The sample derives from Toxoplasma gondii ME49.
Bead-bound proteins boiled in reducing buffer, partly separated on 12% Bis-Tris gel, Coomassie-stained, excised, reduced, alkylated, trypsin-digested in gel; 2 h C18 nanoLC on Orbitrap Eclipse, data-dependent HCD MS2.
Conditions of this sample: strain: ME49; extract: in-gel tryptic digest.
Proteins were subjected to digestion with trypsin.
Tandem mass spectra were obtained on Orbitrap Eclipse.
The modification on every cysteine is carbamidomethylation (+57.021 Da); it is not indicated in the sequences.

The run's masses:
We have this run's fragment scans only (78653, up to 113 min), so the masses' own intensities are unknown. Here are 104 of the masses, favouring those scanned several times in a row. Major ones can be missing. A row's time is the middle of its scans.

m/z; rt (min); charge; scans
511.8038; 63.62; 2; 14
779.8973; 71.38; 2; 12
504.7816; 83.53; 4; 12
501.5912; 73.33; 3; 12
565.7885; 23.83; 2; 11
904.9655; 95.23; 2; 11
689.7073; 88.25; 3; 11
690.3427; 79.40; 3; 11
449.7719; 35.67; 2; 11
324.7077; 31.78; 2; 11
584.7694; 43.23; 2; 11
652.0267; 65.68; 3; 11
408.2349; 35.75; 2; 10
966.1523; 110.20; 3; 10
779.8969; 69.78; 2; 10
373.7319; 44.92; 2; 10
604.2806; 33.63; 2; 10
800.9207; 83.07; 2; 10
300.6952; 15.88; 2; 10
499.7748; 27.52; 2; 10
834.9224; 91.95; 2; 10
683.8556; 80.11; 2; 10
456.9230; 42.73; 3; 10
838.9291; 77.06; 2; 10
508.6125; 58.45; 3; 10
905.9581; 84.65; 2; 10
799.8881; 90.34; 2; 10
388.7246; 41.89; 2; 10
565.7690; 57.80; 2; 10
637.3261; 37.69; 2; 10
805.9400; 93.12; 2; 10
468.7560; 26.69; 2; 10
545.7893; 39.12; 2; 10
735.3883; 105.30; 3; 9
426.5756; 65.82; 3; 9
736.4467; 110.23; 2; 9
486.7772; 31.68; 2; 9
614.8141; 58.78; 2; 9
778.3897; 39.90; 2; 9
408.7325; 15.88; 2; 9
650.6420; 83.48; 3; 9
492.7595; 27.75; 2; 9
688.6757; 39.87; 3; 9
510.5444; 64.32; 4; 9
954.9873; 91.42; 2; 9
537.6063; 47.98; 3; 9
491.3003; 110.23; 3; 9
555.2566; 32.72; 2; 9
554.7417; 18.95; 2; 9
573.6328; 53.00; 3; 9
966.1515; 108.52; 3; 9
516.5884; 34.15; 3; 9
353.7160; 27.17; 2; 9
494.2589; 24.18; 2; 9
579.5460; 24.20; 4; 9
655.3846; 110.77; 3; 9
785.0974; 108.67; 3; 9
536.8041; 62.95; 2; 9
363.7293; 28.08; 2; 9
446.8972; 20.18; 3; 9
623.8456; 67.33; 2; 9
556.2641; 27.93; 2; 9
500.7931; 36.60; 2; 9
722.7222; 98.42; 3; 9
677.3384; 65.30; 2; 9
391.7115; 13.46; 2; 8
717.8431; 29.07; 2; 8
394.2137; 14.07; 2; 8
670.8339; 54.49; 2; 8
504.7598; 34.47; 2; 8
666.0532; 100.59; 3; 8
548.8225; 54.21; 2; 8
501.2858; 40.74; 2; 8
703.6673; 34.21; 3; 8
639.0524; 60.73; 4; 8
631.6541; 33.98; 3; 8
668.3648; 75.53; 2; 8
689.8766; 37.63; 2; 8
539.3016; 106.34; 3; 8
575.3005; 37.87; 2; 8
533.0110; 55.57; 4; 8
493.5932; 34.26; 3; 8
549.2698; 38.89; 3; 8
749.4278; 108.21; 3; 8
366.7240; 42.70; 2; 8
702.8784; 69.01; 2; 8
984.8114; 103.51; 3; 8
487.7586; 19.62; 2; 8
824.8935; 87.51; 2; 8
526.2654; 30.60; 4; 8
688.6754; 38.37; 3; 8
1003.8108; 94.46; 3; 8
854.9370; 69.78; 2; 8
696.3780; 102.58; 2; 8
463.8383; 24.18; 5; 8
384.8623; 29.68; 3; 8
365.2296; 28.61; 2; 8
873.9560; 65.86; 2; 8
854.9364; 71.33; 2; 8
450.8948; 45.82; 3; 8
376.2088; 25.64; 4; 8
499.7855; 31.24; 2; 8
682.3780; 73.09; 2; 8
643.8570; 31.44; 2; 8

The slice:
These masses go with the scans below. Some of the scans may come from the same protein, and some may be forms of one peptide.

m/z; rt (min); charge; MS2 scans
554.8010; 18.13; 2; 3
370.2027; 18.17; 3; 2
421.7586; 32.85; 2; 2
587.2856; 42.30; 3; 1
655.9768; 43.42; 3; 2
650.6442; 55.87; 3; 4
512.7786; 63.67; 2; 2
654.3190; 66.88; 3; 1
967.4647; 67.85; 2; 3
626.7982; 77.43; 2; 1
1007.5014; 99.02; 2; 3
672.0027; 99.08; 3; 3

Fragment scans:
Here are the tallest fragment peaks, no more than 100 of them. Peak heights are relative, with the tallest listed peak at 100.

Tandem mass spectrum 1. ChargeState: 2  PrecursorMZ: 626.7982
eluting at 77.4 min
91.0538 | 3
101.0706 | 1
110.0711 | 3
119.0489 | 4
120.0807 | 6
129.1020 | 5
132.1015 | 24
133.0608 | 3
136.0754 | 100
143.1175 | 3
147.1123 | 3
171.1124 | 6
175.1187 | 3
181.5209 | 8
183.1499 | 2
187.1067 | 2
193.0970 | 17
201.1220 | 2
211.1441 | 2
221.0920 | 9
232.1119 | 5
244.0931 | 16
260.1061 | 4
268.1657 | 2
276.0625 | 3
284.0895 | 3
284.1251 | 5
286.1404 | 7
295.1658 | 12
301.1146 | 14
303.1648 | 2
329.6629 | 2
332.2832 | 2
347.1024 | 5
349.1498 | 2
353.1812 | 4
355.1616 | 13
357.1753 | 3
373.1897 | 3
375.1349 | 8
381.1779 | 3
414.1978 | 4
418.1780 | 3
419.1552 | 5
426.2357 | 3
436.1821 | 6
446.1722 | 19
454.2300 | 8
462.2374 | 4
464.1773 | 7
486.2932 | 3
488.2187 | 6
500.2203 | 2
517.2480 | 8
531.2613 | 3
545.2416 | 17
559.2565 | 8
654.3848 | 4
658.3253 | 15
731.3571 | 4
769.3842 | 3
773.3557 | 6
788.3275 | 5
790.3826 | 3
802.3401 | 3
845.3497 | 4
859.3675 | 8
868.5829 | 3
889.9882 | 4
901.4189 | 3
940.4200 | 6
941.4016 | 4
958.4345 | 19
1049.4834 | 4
Candidate: VADCVIDQGYI (0.99)
Fragment assignments:
mz,ion
101.07,imm(Q)
132.10,y1+
136.08,imm(Y)
143.12,a2+
171.11,b2+
193.10,int. GY-CO
221.09,int. GY
232.11,int. CV-CO
244.09,int. DQ
260.11,int. CV
286.14,b3+
295.17,y2+
301.11,int. DQG
347.10,int. ADC
349.15,int. QGY
357.18,int. IDQ
373.19,int. CVI
375.13,int. DCV
414.20,int. IDQG
418.18,a4+
446.17,b4+
462.24,y4-H2O+
464.18,int. DQGY
488.22,int. DCVI
517.25,a5+
545.24,b5+
658.33,b6+
773.36,b7+
901.42,b8+
940.42,b9-H2O+
941.40,b9-NH3+
958.43,b9+

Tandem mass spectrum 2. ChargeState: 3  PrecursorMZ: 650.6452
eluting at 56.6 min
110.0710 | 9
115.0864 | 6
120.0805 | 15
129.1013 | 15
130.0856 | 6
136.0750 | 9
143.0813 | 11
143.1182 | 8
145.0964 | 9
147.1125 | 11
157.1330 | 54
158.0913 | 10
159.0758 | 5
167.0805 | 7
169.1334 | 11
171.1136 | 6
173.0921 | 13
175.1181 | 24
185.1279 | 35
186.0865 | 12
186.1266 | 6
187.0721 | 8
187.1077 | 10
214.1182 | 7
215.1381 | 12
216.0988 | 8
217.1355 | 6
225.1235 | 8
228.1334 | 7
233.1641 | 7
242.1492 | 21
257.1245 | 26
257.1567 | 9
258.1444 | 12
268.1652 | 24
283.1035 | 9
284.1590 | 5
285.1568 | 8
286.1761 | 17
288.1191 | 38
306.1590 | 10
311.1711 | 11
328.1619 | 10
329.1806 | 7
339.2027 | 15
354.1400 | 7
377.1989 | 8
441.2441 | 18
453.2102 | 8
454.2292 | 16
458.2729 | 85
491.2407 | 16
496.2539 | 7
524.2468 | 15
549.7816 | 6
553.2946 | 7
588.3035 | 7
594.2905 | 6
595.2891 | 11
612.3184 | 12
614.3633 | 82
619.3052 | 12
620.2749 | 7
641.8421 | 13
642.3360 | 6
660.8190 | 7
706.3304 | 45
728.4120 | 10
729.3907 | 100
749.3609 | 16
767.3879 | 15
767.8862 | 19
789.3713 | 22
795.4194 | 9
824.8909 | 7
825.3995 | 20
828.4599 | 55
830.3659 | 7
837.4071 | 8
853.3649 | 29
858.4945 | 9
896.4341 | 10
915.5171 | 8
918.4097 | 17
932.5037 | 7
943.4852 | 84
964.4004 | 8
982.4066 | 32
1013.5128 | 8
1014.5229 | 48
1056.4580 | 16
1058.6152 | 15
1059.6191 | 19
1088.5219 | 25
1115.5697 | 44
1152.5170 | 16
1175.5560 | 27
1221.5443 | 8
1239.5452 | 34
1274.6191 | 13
Candidate: AANAGGVAVSGLEM[Oxidation]SQNAMR (0.99)
Fragment assignments:
mz,ion
115.09,a2+
143.08,b2+
158.09,y1-NH3+
175.12,y1+
186.09,int. AGG
214.12,int. GGV
228.13,int. GVA
257.12,b3+
258.14,int. AVS
285.16,int. AGGV
306.16,y2+
328.16,b4+
377.20,y3+
491.24,y4+
524.25,b7-NH3+
595.29,b8-NH3+
619.31,y5+
620.27,y11++
706.33,y6+
789.37,y7-CH4SO+
853.36,y7+
918.41,y8-CH4SO+
964.40,y8-H2O+
982.41,y8+
1088.52,y10-CH4SO+
1152.52,y10+
1221.54,y11-H2O+
1239.55,y11+
1274.62,y12-CH4SO+
Likely interfering peptide: ALTADVDGVPSVR/2 at m/z 650.35, with b2+ 185.13, b3+ 286.18, y4+ 458.27, y6+ 614.36, y7+ 729.39, y8+ 828.46, y9+ 943.49, y10+ 1014.52, y11+ 1115.57

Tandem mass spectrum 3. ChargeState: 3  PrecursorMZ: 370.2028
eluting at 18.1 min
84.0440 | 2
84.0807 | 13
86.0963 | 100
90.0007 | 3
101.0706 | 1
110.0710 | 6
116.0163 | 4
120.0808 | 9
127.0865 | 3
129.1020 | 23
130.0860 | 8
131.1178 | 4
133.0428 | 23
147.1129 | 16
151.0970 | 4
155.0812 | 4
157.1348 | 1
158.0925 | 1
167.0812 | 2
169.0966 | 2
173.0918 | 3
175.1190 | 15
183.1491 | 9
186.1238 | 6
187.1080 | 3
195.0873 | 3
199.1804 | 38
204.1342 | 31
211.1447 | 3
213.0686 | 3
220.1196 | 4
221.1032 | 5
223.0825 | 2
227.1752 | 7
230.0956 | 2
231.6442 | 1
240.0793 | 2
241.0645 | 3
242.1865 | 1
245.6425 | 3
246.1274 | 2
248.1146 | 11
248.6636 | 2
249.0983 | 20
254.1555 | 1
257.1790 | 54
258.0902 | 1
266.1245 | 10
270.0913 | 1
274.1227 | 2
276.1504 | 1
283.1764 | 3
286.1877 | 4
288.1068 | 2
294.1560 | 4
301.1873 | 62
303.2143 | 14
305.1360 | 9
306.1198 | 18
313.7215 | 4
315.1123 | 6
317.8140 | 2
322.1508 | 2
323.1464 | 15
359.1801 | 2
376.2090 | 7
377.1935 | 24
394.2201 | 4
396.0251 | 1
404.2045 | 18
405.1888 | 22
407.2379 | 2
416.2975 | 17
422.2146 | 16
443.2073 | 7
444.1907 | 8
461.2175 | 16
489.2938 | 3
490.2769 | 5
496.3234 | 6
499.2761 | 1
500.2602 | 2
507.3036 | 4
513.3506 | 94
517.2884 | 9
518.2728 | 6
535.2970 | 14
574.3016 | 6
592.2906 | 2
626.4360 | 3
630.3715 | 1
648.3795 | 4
Candidate: QHGVILCPGK (0.99)
Fragment assignments:
mz,ion
84.04,imm(Q-NH3)
84.08,imm(K-NH3)
86.10,imm(L/I)
101.07,a1+
110.07,imm(H)
127.09,int. PG-CO
129.10,y1-H2O+
130.09,y1-NH3+
133.04,imm(C(cam))
147.11,y1+
151.10,y3++
155.08,int. PG
186.12,y2-H2O+
187.11,y2-NH3+
195.09,int. HG
199.18,int. IL-CO
204.13,y2+
227.18,int. IL
230.10,int. CP-CO
246.13,int. LC-CO
248.11,b2-H2O+
249.10,b2-NH3+
258.09,int. CP
266.12,b2+
274.12,int. LC
283.18,y3-H2O+
294.16,int. HGV
301.19,y3+
305.14,b3-H2O+
306.12,b3-NH3+
315.11,int. CPG
323.15,b3+
394.22,a4+
404.20,b4-H2O+
405.19,b4-NH3+
407.24,int. HGVI
422.21,b4+
443.21,y4-H2O+
444.19,y4-NH3+
461.22,y4+
507.30,a5+
517.29,b5-H2O+
518.27,b5-NH3+
535.30,b5+
574.30,y5+
630.37,b6-H2O+
648.38,b6+

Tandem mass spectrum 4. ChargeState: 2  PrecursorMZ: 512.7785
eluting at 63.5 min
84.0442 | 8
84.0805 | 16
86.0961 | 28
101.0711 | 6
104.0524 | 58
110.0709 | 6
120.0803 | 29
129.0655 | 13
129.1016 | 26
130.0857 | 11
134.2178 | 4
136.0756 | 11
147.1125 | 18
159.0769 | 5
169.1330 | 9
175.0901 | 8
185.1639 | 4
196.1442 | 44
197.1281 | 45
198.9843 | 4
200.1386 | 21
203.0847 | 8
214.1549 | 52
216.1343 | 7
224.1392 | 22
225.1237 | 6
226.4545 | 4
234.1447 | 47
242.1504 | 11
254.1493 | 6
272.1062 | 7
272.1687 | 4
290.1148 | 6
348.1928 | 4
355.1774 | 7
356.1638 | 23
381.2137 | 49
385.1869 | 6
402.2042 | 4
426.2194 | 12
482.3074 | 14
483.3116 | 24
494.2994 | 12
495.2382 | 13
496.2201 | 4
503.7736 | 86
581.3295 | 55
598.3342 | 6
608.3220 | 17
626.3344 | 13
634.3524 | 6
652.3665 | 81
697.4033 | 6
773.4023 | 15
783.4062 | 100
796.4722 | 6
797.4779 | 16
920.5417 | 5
Candidate: QIMASIFSK (0.99)
Fragment assignments:
mz,ion
84.04,imm(Q-NH3)
84.08,imm(K-NH3)
86.10,imm(L/I)
101.07,a1+
104.05,imm(M)
120.08,imm(F)
129.10,y1-H2O+
130.09,y1-NH3+
147.11,y1+
159.08,int. AS
175.09,int. MA-CO
203.08,int. MA
214.15,a2+
216.13,y2-H2O+
224.14,b2-H2O+
225.12,b2-NH3+
234.14,y2+
242.15,b2+
272.11,int. MAS-H2O
290.11,int. MAS
348.19,int. SIF
355.18,b3-H2O+
356.16,b3-NH3+
381.21,y3+
426.22,b4-H2O+
494.30,y4+
503.77,prec-H2O++
581.33,y5+
626.33,b6-H2O+
634.35,y6-H2O+
652.37,y6+
773.40,b7-H2O+
783.41,y7+

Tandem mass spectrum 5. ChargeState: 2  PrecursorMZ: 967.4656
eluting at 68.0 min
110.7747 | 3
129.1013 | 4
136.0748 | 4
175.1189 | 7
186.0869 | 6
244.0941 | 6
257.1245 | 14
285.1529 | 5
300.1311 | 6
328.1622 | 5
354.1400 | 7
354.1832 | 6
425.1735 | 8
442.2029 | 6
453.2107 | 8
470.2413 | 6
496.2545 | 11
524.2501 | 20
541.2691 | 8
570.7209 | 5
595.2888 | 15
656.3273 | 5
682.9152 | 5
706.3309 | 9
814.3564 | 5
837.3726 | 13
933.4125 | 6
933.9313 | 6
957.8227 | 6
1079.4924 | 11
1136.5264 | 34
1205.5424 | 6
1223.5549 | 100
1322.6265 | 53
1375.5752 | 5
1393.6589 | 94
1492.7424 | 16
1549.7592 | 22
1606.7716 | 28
Against scan 2, the neutral mass is about 16.00 Da lighter. Recurring here: that scan's b3+, b4+, y1+ and y6+. Moved by the same mass: scan 2's y7+ to 837.37, y10+ to 1136.53, y11+ to 1223.55.
Candidate: AANAGGVAVSGLEMSQNAMR (0.99)
Fragment assignments:
mz,ion
175.12,y1+
186.09,int. AN
257.12,b3+
300.13,int. NAGG
328.16,b4+
425.17,b6-NH3+
442.20,b6+
524.25,b7-NH3+
541.27,b7+
595.29,b8-NH3+
706.33,y6+
837.37,y7+
1079.49,y9+
1136.53,y10+
1205.54,y11-H2O+
1223.55,y11+
1322.63,y12+
1393.66,y13+
1492.74,y14+
1549.76,y15+
1606.77,y16+

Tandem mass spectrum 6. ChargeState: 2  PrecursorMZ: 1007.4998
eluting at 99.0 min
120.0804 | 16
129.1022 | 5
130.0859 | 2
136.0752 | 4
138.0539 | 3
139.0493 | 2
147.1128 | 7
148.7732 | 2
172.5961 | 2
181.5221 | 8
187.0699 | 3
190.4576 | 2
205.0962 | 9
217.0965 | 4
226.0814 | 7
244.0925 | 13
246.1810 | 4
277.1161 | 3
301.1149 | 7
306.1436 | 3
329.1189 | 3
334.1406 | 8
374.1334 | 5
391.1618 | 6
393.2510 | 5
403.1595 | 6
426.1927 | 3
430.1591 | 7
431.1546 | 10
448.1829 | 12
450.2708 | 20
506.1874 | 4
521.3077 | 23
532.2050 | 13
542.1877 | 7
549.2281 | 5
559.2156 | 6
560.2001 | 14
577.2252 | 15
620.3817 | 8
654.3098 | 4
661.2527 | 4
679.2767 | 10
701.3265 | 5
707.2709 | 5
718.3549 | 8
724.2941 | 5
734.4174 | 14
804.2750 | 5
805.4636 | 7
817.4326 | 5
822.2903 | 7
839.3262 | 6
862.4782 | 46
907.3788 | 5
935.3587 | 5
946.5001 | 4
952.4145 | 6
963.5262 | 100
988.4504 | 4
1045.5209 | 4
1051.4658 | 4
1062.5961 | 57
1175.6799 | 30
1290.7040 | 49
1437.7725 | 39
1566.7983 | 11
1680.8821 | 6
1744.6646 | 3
Candidate: FGENEFDLVTGANVAGFVK (0.99)
Fragment assignments:
mz,ion
120.08,imm(F)
129.10,y1-H2O+
130.09,y1-NH3+
147.11,y1+
187.07,int. GE
205.10,b2+
226.08,int. EN-H2O
244.09,int. EN
246.18,y2+
277.12,int. EF
301.11,int. GEN
306.14,a3+
334.14,b3+
391.16,int. NEF
393.25,y3+
430.16,int. GENE
431.15,b4-NH3+
448.18,b4+
450.27,y4+
506.19,int. NEFD
521.31,y5+
549.23,a5+
559.22,b5-H2O+
560.20,b5-NH3+
577.23,b5+
620.38,y6+
707.27,b6-NH3+
724.29,b6+
734.42,y7+
805.46,y8+
822.29,b7-NH3+
839.33,b7+
862.48,y9+
946.50,y10-NH3+
963.53,y10+
1051.47,b9+
1062.60,y11+
1175.68,y12+
1290.70,y13+
1437.77,y14+

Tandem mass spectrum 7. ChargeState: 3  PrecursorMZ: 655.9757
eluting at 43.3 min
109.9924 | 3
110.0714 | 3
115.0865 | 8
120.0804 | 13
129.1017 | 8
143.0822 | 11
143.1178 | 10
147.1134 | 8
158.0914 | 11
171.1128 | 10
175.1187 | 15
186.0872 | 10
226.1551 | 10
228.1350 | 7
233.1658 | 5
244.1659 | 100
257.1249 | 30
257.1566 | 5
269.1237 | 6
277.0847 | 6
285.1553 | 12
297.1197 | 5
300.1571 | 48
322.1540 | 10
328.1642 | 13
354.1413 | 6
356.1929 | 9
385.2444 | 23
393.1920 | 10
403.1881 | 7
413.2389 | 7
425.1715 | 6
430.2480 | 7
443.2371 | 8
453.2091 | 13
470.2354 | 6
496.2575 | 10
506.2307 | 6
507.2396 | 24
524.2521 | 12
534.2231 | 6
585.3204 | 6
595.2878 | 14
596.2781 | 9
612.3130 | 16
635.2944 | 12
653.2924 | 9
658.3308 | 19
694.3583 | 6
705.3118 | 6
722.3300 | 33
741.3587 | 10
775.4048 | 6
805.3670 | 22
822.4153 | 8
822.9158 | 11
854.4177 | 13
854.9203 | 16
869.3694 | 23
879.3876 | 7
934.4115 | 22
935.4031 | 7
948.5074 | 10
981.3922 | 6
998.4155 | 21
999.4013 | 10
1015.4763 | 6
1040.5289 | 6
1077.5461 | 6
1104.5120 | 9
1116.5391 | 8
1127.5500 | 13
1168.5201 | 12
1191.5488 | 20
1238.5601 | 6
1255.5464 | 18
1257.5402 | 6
Relative to scan 2, this peptide measures about 15.99 Da heavier. The peaks in common include scan 2's b2+, b3+, b4+ and y1+. Shifted by that mass: that scan's y2+ to 322.15, y3+ to 393.19, y4+ to 507.24, y5+ to 635.29, y6+ to 722.33.
Candidate: AANAGGVAVSGLEM[Oxidation]SQNAM[Oxidation]R (0.99)
Fragment assignments:
mz,ion
115.09,a2+
143.08,b2+
158.09,y1-NH3+
175.12,y1+
186.09,int. AGG
228.14,int. GVA
257.12,b3+
285.16,int. AGGV
300.16,int. GLE
322.15,y2+
328.16,b4+
393.19,y3+
425.17,b6-NH3+
443.24,y4-CH4SO+
507.24,y4+
524.25,b7-NH3+
595.29,b8-NH3+
612.31,b8+
635.29,y5+
658.33,y6-CH4SO+
694.36,b9-NH3+
705.31,y6-NH3+
722.33,y6+
805.37,y7-CH4SO+
869.37,y7+
934.41,y8-CH4SO+
981.39,y8-NH3+
998.42,y8+
1104.51,y10-CH4SO+
1168.52,y10+
1191.55,y11-CH4SO+
1255.55,y11+

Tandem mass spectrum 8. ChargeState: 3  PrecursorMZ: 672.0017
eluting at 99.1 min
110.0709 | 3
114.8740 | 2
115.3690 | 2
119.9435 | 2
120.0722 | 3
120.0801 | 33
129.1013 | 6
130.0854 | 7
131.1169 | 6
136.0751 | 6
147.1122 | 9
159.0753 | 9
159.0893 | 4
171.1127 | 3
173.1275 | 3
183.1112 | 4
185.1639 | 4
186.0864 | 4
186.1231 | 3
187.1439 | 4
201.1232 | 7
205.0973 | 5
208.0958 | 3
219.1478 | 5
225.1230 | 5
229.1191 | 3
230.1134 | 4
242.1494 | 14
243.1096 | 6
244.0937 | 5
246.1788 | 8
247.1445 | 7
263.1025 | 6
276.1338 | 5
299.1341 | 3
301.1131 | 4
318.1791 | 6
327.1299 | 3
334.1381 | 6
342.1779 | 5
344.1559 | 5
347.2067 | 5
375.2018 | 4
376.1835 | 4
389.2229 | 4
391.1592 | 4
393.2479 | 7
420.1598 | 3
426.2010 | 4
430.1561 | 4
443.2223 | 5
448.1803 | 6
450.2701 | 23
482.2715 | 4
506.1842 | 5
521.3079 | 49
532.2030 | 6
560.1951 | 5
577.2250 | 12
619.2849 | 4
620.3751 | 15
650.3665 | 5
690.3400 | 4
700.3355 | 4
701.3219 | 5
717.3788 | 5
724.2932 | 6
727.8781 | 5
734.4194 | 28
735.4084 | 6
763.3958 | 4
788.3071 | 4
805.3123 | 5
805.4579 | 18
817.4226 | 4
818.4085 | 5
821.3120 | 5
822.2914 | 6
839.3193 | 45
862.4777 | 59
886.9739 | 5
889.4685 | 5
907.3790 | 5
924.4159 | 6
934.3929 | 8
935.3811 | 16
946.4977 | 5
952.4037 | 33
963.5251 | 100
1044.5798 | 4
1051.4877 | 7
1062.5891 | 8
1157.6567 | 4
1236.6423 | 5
The same neutral mass as scan 6, in a different charge state and at about the same time. The peaks in common include that scan's y4+, y5+, y6+, y7+, y8+, y9+, y10+ and y11+.
Candidate: FGENEFDLVTGANVAGFVK (0.99)
Fragment assignments:
mz,ion
120.08,imm(F)
129.10,y1-H2O+
130.09,y1-NH3+
147.11,y1+
159.08,int. TG
171.11,int. VA
173.13,int. VT-CO
183.11,int. VT-H2O
186.09,int. AN
201.12,int. VT
205.10,b2+
219.15,int. FV-CO
229.12,int. DL
230.11,int. TGA
243.11,int. GAN
244.09,int. EN
246.18,y2+
247.14,int. FV
263.10,int. FD
276.13,int. AGF
301.11,int. GEN
334.14,b3+
342.18,int. GANV
344.16,int. TGAN
375.20,int. VAGF
376.18,int. FDL
391.16,int. NEF
393.25,y3+
430.16,int. GENE
448.18,b4+
450.27,y4+
482.27,y10++
506.18,int. NEFD
521.31,y5+
560.20,b5-NH3+
577.23,b5+
620.38,y6+
724.29,b6+
734.42,y7+
805.46,y8+
821.31,b7-H2O+
822.29,b7-NH3+
839.32,b7+
862.48,y9+
934.39,b8-H2O+
935.38,b8-NH3+
946.50,y10-NH3+
952.40,b8+
963.53,y10+
1044.58,y11-H2O+
1062.59,y11+
1157.66,y12-H2O+

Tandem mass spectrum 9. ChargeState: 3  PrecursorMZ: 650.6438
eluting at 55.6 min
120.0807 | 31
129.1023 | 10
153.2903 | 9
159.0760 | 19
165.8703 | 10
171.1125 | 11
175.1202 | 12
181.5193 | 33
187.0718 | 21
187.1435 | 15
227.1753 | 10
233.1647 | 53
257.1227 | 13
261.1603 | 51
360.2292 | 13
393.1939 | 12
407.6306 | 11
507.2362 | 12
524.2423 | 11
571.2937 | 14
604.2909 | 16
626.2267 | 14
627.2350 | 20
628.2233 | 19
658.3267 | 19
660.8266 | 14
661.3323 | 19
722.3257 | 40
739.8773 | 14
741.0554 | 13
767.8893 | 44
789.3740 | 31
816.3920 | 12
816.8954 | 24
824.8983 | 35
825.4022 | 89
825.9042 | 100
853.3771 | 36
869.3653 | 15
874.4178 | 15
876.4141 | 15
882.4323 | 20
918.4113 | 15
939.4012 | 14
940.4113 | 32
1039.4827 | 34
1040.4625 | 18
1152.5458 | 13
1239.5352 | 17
Same precursor as scan 2. A modification may sit on another residue here, which would move the fragments between the two sites. Recurring here: scan 2's b3+, y1+, y7+ and y11+.
Candidate: AANAGGVAVSGLEMSQNAM[Oxidation]R (0.90)
Fragment assignments:
mz,ion
175.12,y1+
257.12,b3+
393.19,y3+
507.24,y4+
524.24,b7-NH3+
571.29,y5-CH4SO+
658.33,y6-CH4SO+
722.33,y6+
789.37,y7-CH4SO+
853.38,y7+
918.41,y8-CH4SO+
1239.54,y11+

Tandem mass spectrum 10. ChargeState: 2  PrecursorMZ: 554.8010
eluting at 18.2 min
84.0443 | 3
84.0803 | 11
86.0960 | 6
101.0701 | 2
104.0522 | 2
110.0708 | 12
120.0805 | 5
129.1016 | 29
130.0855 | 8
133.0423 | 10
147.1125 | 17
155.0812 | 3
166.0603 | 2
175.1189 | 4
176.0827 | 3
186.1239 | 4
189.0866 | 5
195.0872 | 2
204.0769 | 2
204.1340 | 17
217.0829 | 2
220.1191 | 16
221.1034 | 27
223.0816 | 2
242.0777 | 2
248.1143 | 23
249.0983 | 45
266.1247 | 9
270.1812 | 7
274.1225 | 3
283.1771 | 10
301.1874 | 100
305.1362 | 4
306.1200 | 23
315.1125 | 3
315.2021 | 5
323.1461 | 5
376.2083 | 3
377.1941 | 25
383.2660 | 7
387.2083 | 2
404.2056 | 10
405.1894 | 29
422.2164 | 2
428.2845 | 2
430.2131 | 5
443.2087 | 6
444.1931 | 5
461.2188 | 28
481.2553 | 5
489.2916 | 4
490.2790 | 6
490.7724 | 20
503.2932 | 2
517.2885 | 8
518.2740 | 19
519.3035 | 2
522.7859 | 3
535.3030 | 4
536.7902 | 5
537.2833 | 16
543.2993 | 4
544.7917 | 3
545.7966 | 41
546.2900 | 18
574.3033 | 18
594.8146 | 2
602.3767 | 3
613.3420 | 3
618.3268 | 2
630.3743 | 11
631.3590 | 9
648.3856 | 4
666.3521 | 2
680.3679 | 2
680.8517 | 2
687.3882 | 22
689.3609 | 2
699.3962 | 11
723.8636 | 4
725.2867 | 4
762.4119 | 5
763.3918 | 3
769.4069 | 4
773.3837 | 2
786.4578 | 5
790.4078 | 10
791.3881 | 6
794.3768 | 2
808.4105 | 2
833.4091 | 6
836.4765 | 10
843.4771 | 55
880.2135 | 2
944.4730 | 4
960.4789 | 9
Same neutral mass as scan 3, in a different charge state and at about the same time. Shared peaks include that scan's b4+, b5+, b6+, y1+, y2+, y3+, y4+ and y5+.
Candidate: QHGVILCPGK (0.99)
Fragment assignments:
mz,ion
84.04,imm(Q-NH3)
84.08,imm(K-NH3)
86.10,imm(L/I)
101.07,a1+
110.07,imm(H)
129.10,y1-H2O+
130.09,y1-NH3+
133.04,imm(C(cam))
147.11,y1+
155.08,int. PG
186.12,y2-H2O+
195.09,int. HG
204.13,y2+
248.11,b2-H2O+
249.10,b2-NH3+
266.12,b2+
270.18,int. GVI
274.12,int. LC
283.18,y3-H2O+
301.19,y3+
305.14,b3-H2O+
306.12,b3-NH3+
315.11,int. CPG
323.15,b3+
383.27,int. GVIL
387.21,int. ILC
404.21,b4-H2O+
405.19,b4-NH3+
422.22,b4+
443.21,y4-H2O+
444.19,y4-NH3+
461.22,y4+
490.77,y9++
517.29,b5-H2O+
518.27,b5-NH3+
535.30,b5+
545.80,prec-H2O++
546.29,prec-NH3++
574.30,y5+
630.37,b6-H2O+
631.36,b6-NH3+
648.39,b6+
687.39,y6+
786.46,y7+
790.41,b7-H2O+
791.39,b7-NH3+
808.41,b7+
843.48,y8+
944.47,b9-H2O+

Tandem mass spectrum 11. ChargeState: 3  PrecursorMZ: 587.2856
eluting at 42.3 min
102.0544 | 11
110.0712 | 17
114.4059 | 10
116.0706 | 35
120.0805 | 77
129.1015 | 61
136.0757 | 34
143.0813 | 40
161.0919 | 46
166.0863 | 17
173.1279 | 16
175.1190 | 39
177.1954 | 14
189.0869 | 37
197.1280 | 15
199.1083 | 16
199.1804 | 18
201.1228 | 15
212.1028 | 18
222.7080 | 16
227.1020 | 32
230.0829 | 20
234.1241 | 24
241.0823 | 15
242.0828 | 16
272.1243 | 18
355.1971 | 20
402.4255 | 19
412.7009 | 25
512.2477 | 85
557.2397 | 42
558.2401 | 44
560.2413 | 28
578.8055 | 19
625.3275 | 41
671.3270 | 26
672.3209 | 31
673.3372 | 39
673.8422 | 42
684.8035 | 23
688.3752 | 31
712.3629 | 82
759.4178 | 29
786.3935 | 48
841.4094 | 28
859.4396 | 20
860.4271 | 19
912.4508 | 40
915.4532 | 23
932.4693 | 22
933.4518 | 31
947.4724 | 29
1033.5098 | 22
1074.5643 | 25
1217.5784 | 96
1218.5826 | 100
Candidate: STPEKPSSSFSLSYSR (0.90)
Fragment assignments:
mz,ion
102.05,imm(E)
120.08,imm(F)
136.08,imm(Y)
161.09,a2+
175.12,y1+
189.09,b2+
272.12,int. PSS
355.20,int. PEK
512.25,y4+
625.33,y5+
673.34,y12++
673.84,y12++ M+1
712.36,y6+
786.39,y14++
841.41,y7-H2O+
859.44,y7+
1033.51,y9+
1217.58,y11+
1218.58,y11+ M+1

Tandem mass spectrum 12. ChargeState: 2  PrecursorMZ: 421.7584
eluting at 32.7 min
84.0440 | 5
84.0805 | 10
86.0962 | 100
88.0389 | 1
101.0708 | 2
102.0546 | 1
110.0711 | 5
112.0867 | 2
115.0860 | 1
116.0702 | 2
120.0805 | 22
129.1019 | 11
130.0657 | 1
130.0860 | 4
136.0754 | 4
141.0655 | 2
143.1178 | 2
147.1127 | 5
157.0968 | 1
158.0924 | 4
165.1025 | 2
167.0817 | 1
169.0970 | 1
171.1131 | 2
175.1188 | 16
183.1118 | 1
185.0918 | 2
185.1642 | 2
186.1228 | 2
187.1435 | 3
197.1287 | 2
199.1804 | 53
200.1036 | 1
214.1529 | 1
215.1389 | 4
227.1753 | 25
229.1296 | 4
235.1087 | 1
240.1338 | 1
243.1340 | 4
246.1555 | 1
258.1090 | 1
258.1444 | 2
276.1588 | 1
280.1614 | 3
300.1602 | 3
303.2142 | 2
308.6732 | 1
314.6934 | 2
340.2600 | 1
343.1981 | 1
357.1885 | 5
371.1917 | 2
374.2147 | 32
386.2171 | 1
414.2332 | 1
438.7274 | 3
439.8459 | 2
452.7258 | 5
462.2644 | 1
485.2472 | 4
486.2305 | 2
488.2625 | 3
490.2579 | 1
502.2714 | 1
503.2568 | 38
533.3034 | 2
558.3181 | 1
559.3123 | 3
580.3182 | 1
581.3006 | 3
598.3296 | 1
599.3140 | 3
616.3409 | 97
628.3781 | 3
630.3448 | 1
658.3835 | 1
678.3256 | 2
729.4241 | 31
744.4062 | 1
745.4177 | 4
Candidate: ILLEGAAR (0.99)
Fragment assignments:
mz,ion
84.04,imm(E-H2O)
86.10,imm(L/I)
102.05,imm(E)
112.09,imm(R-NH3)
158.09,y1-NH3+
175.12,y1+
199.18,a2+
200.10,int. GAA
215.14,int. LE-CO
227.18,b2+
229.13,y2-NH3+
243.13,int. LE
246.16,y2+
258.11,int. EGA
300.16,y6-NH3++
308.67,y6++
340.26,b3+
357.19,y4-NH3+
371.19,int. LEGA
374.21,y4+
485.25,y5-H2O+
486.23,y5-NH3+
503.26,y5+
598.33,y6-H2O+
599.31,y6-NH3+
616.34,y6+
729.42,y7+

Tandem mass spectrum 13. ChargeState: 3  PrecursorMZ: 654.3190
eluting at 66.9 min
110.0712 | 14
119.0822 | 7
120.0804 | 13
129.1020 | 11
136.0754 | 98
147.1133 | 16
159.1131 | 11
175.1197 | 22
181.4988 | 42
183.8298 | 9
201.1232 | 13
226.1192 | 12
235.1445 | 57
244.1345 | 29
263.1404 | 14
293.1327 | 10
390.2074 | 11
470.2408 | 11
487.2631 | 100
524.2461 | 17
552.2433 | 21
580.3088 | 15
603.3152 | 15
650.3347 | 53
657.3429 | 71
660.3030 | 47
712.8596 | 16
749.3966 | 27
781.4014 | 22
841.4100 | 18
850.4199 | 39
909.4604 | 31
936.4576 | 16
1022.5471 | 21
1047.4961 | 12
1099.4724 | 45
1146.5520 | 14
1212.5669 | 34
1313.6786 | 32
Candidate: DLEGHPEYSALVYPGASR (0.90)
Fragment assignments:
mz,ion
110.07,imm(H)
136.08,imm(Y)
175.12,y1+
201.12,a2+
226.12,int. PGA
235.14,int. VY-CO
244.13,y5++
263.14,int. VY
390.21,y4+
470.24,y5-NH3+
487.26,y5+
524.25,a5+
552.24,b5+
650.33,y6+
749.40,y7+
1099.47,b10+
1212.57,b11+

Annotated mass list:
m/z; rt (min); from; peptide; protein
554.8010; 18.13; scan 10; QHGVILCPGK; glutamate dehydrogenase (NADP(+)) (A0A125YZM4)
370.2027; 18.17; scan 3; QHGVILCPGK; glutamate dehydrogenase (NADP(+)) (A0A125YZM4)
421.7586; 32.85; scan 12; ILLEGAAR; Uncharacterized protein (S8EZW8)
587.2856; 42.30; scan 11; STPEKPSSSFSLSYSR; Uncharacterized protein (S8EZW8)
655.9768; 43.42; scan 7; AANAGGVAVSGLEM[Oxidation]SQNAM[Oxidation]R; glutamate dehydrogenase (NADP(+)) (A0A125YZM4)
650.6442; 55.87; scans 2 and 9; AANAGGVAVSGLEM[Oxidation]SQNAMR; glutamate dehydrogenase (NADP(+)) (A0A125YZM4)
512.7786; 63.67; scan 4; QIMASIFSK; glutamate dehydrogenase (NADP(+)) (A0A125YZM4)
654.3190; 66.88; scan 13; DLEGHPEYSALVYPGASR; Uncharacterized protein (S8EZW8)
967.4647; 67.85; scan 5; AANAGGVAVSGLEMSQNAMR; glutamate dehydrogenase (NADP(+)) (A0A125YZM4)
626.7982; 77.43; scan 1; VADCVIDQGYI; glutamate dehydrogenase (NADP(+)) (A0A125YZM4)
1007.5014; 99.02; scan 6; FGENEFDLVTGANVAGFVK; glutamate dehydrogenase (NADP(+)) (A0A125YZM4)
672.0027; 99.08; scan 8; FGENEFDLVTGANVAGFVK; glutamate dehydrogenase (NADP(+)) (A0A125YZM4)

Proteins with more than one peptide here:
- Scans 1, 2, 3, 4, 5, 6, 7, 8, 9 and 10: 5 peptides of glutamate dehydrogenase (NADP(+)) (TGME49_293180, A0A125YZM4). These scans cover residues 490-519, 533-541 and 549-578 of its 578 residues.
- Scans 11, 12 and 13: 3 peptides of Uncharacterized protein (TGME49_231460, S8EZW8). These scans cover residues 276-283, 372-387 and 511-528 of its 704 residues.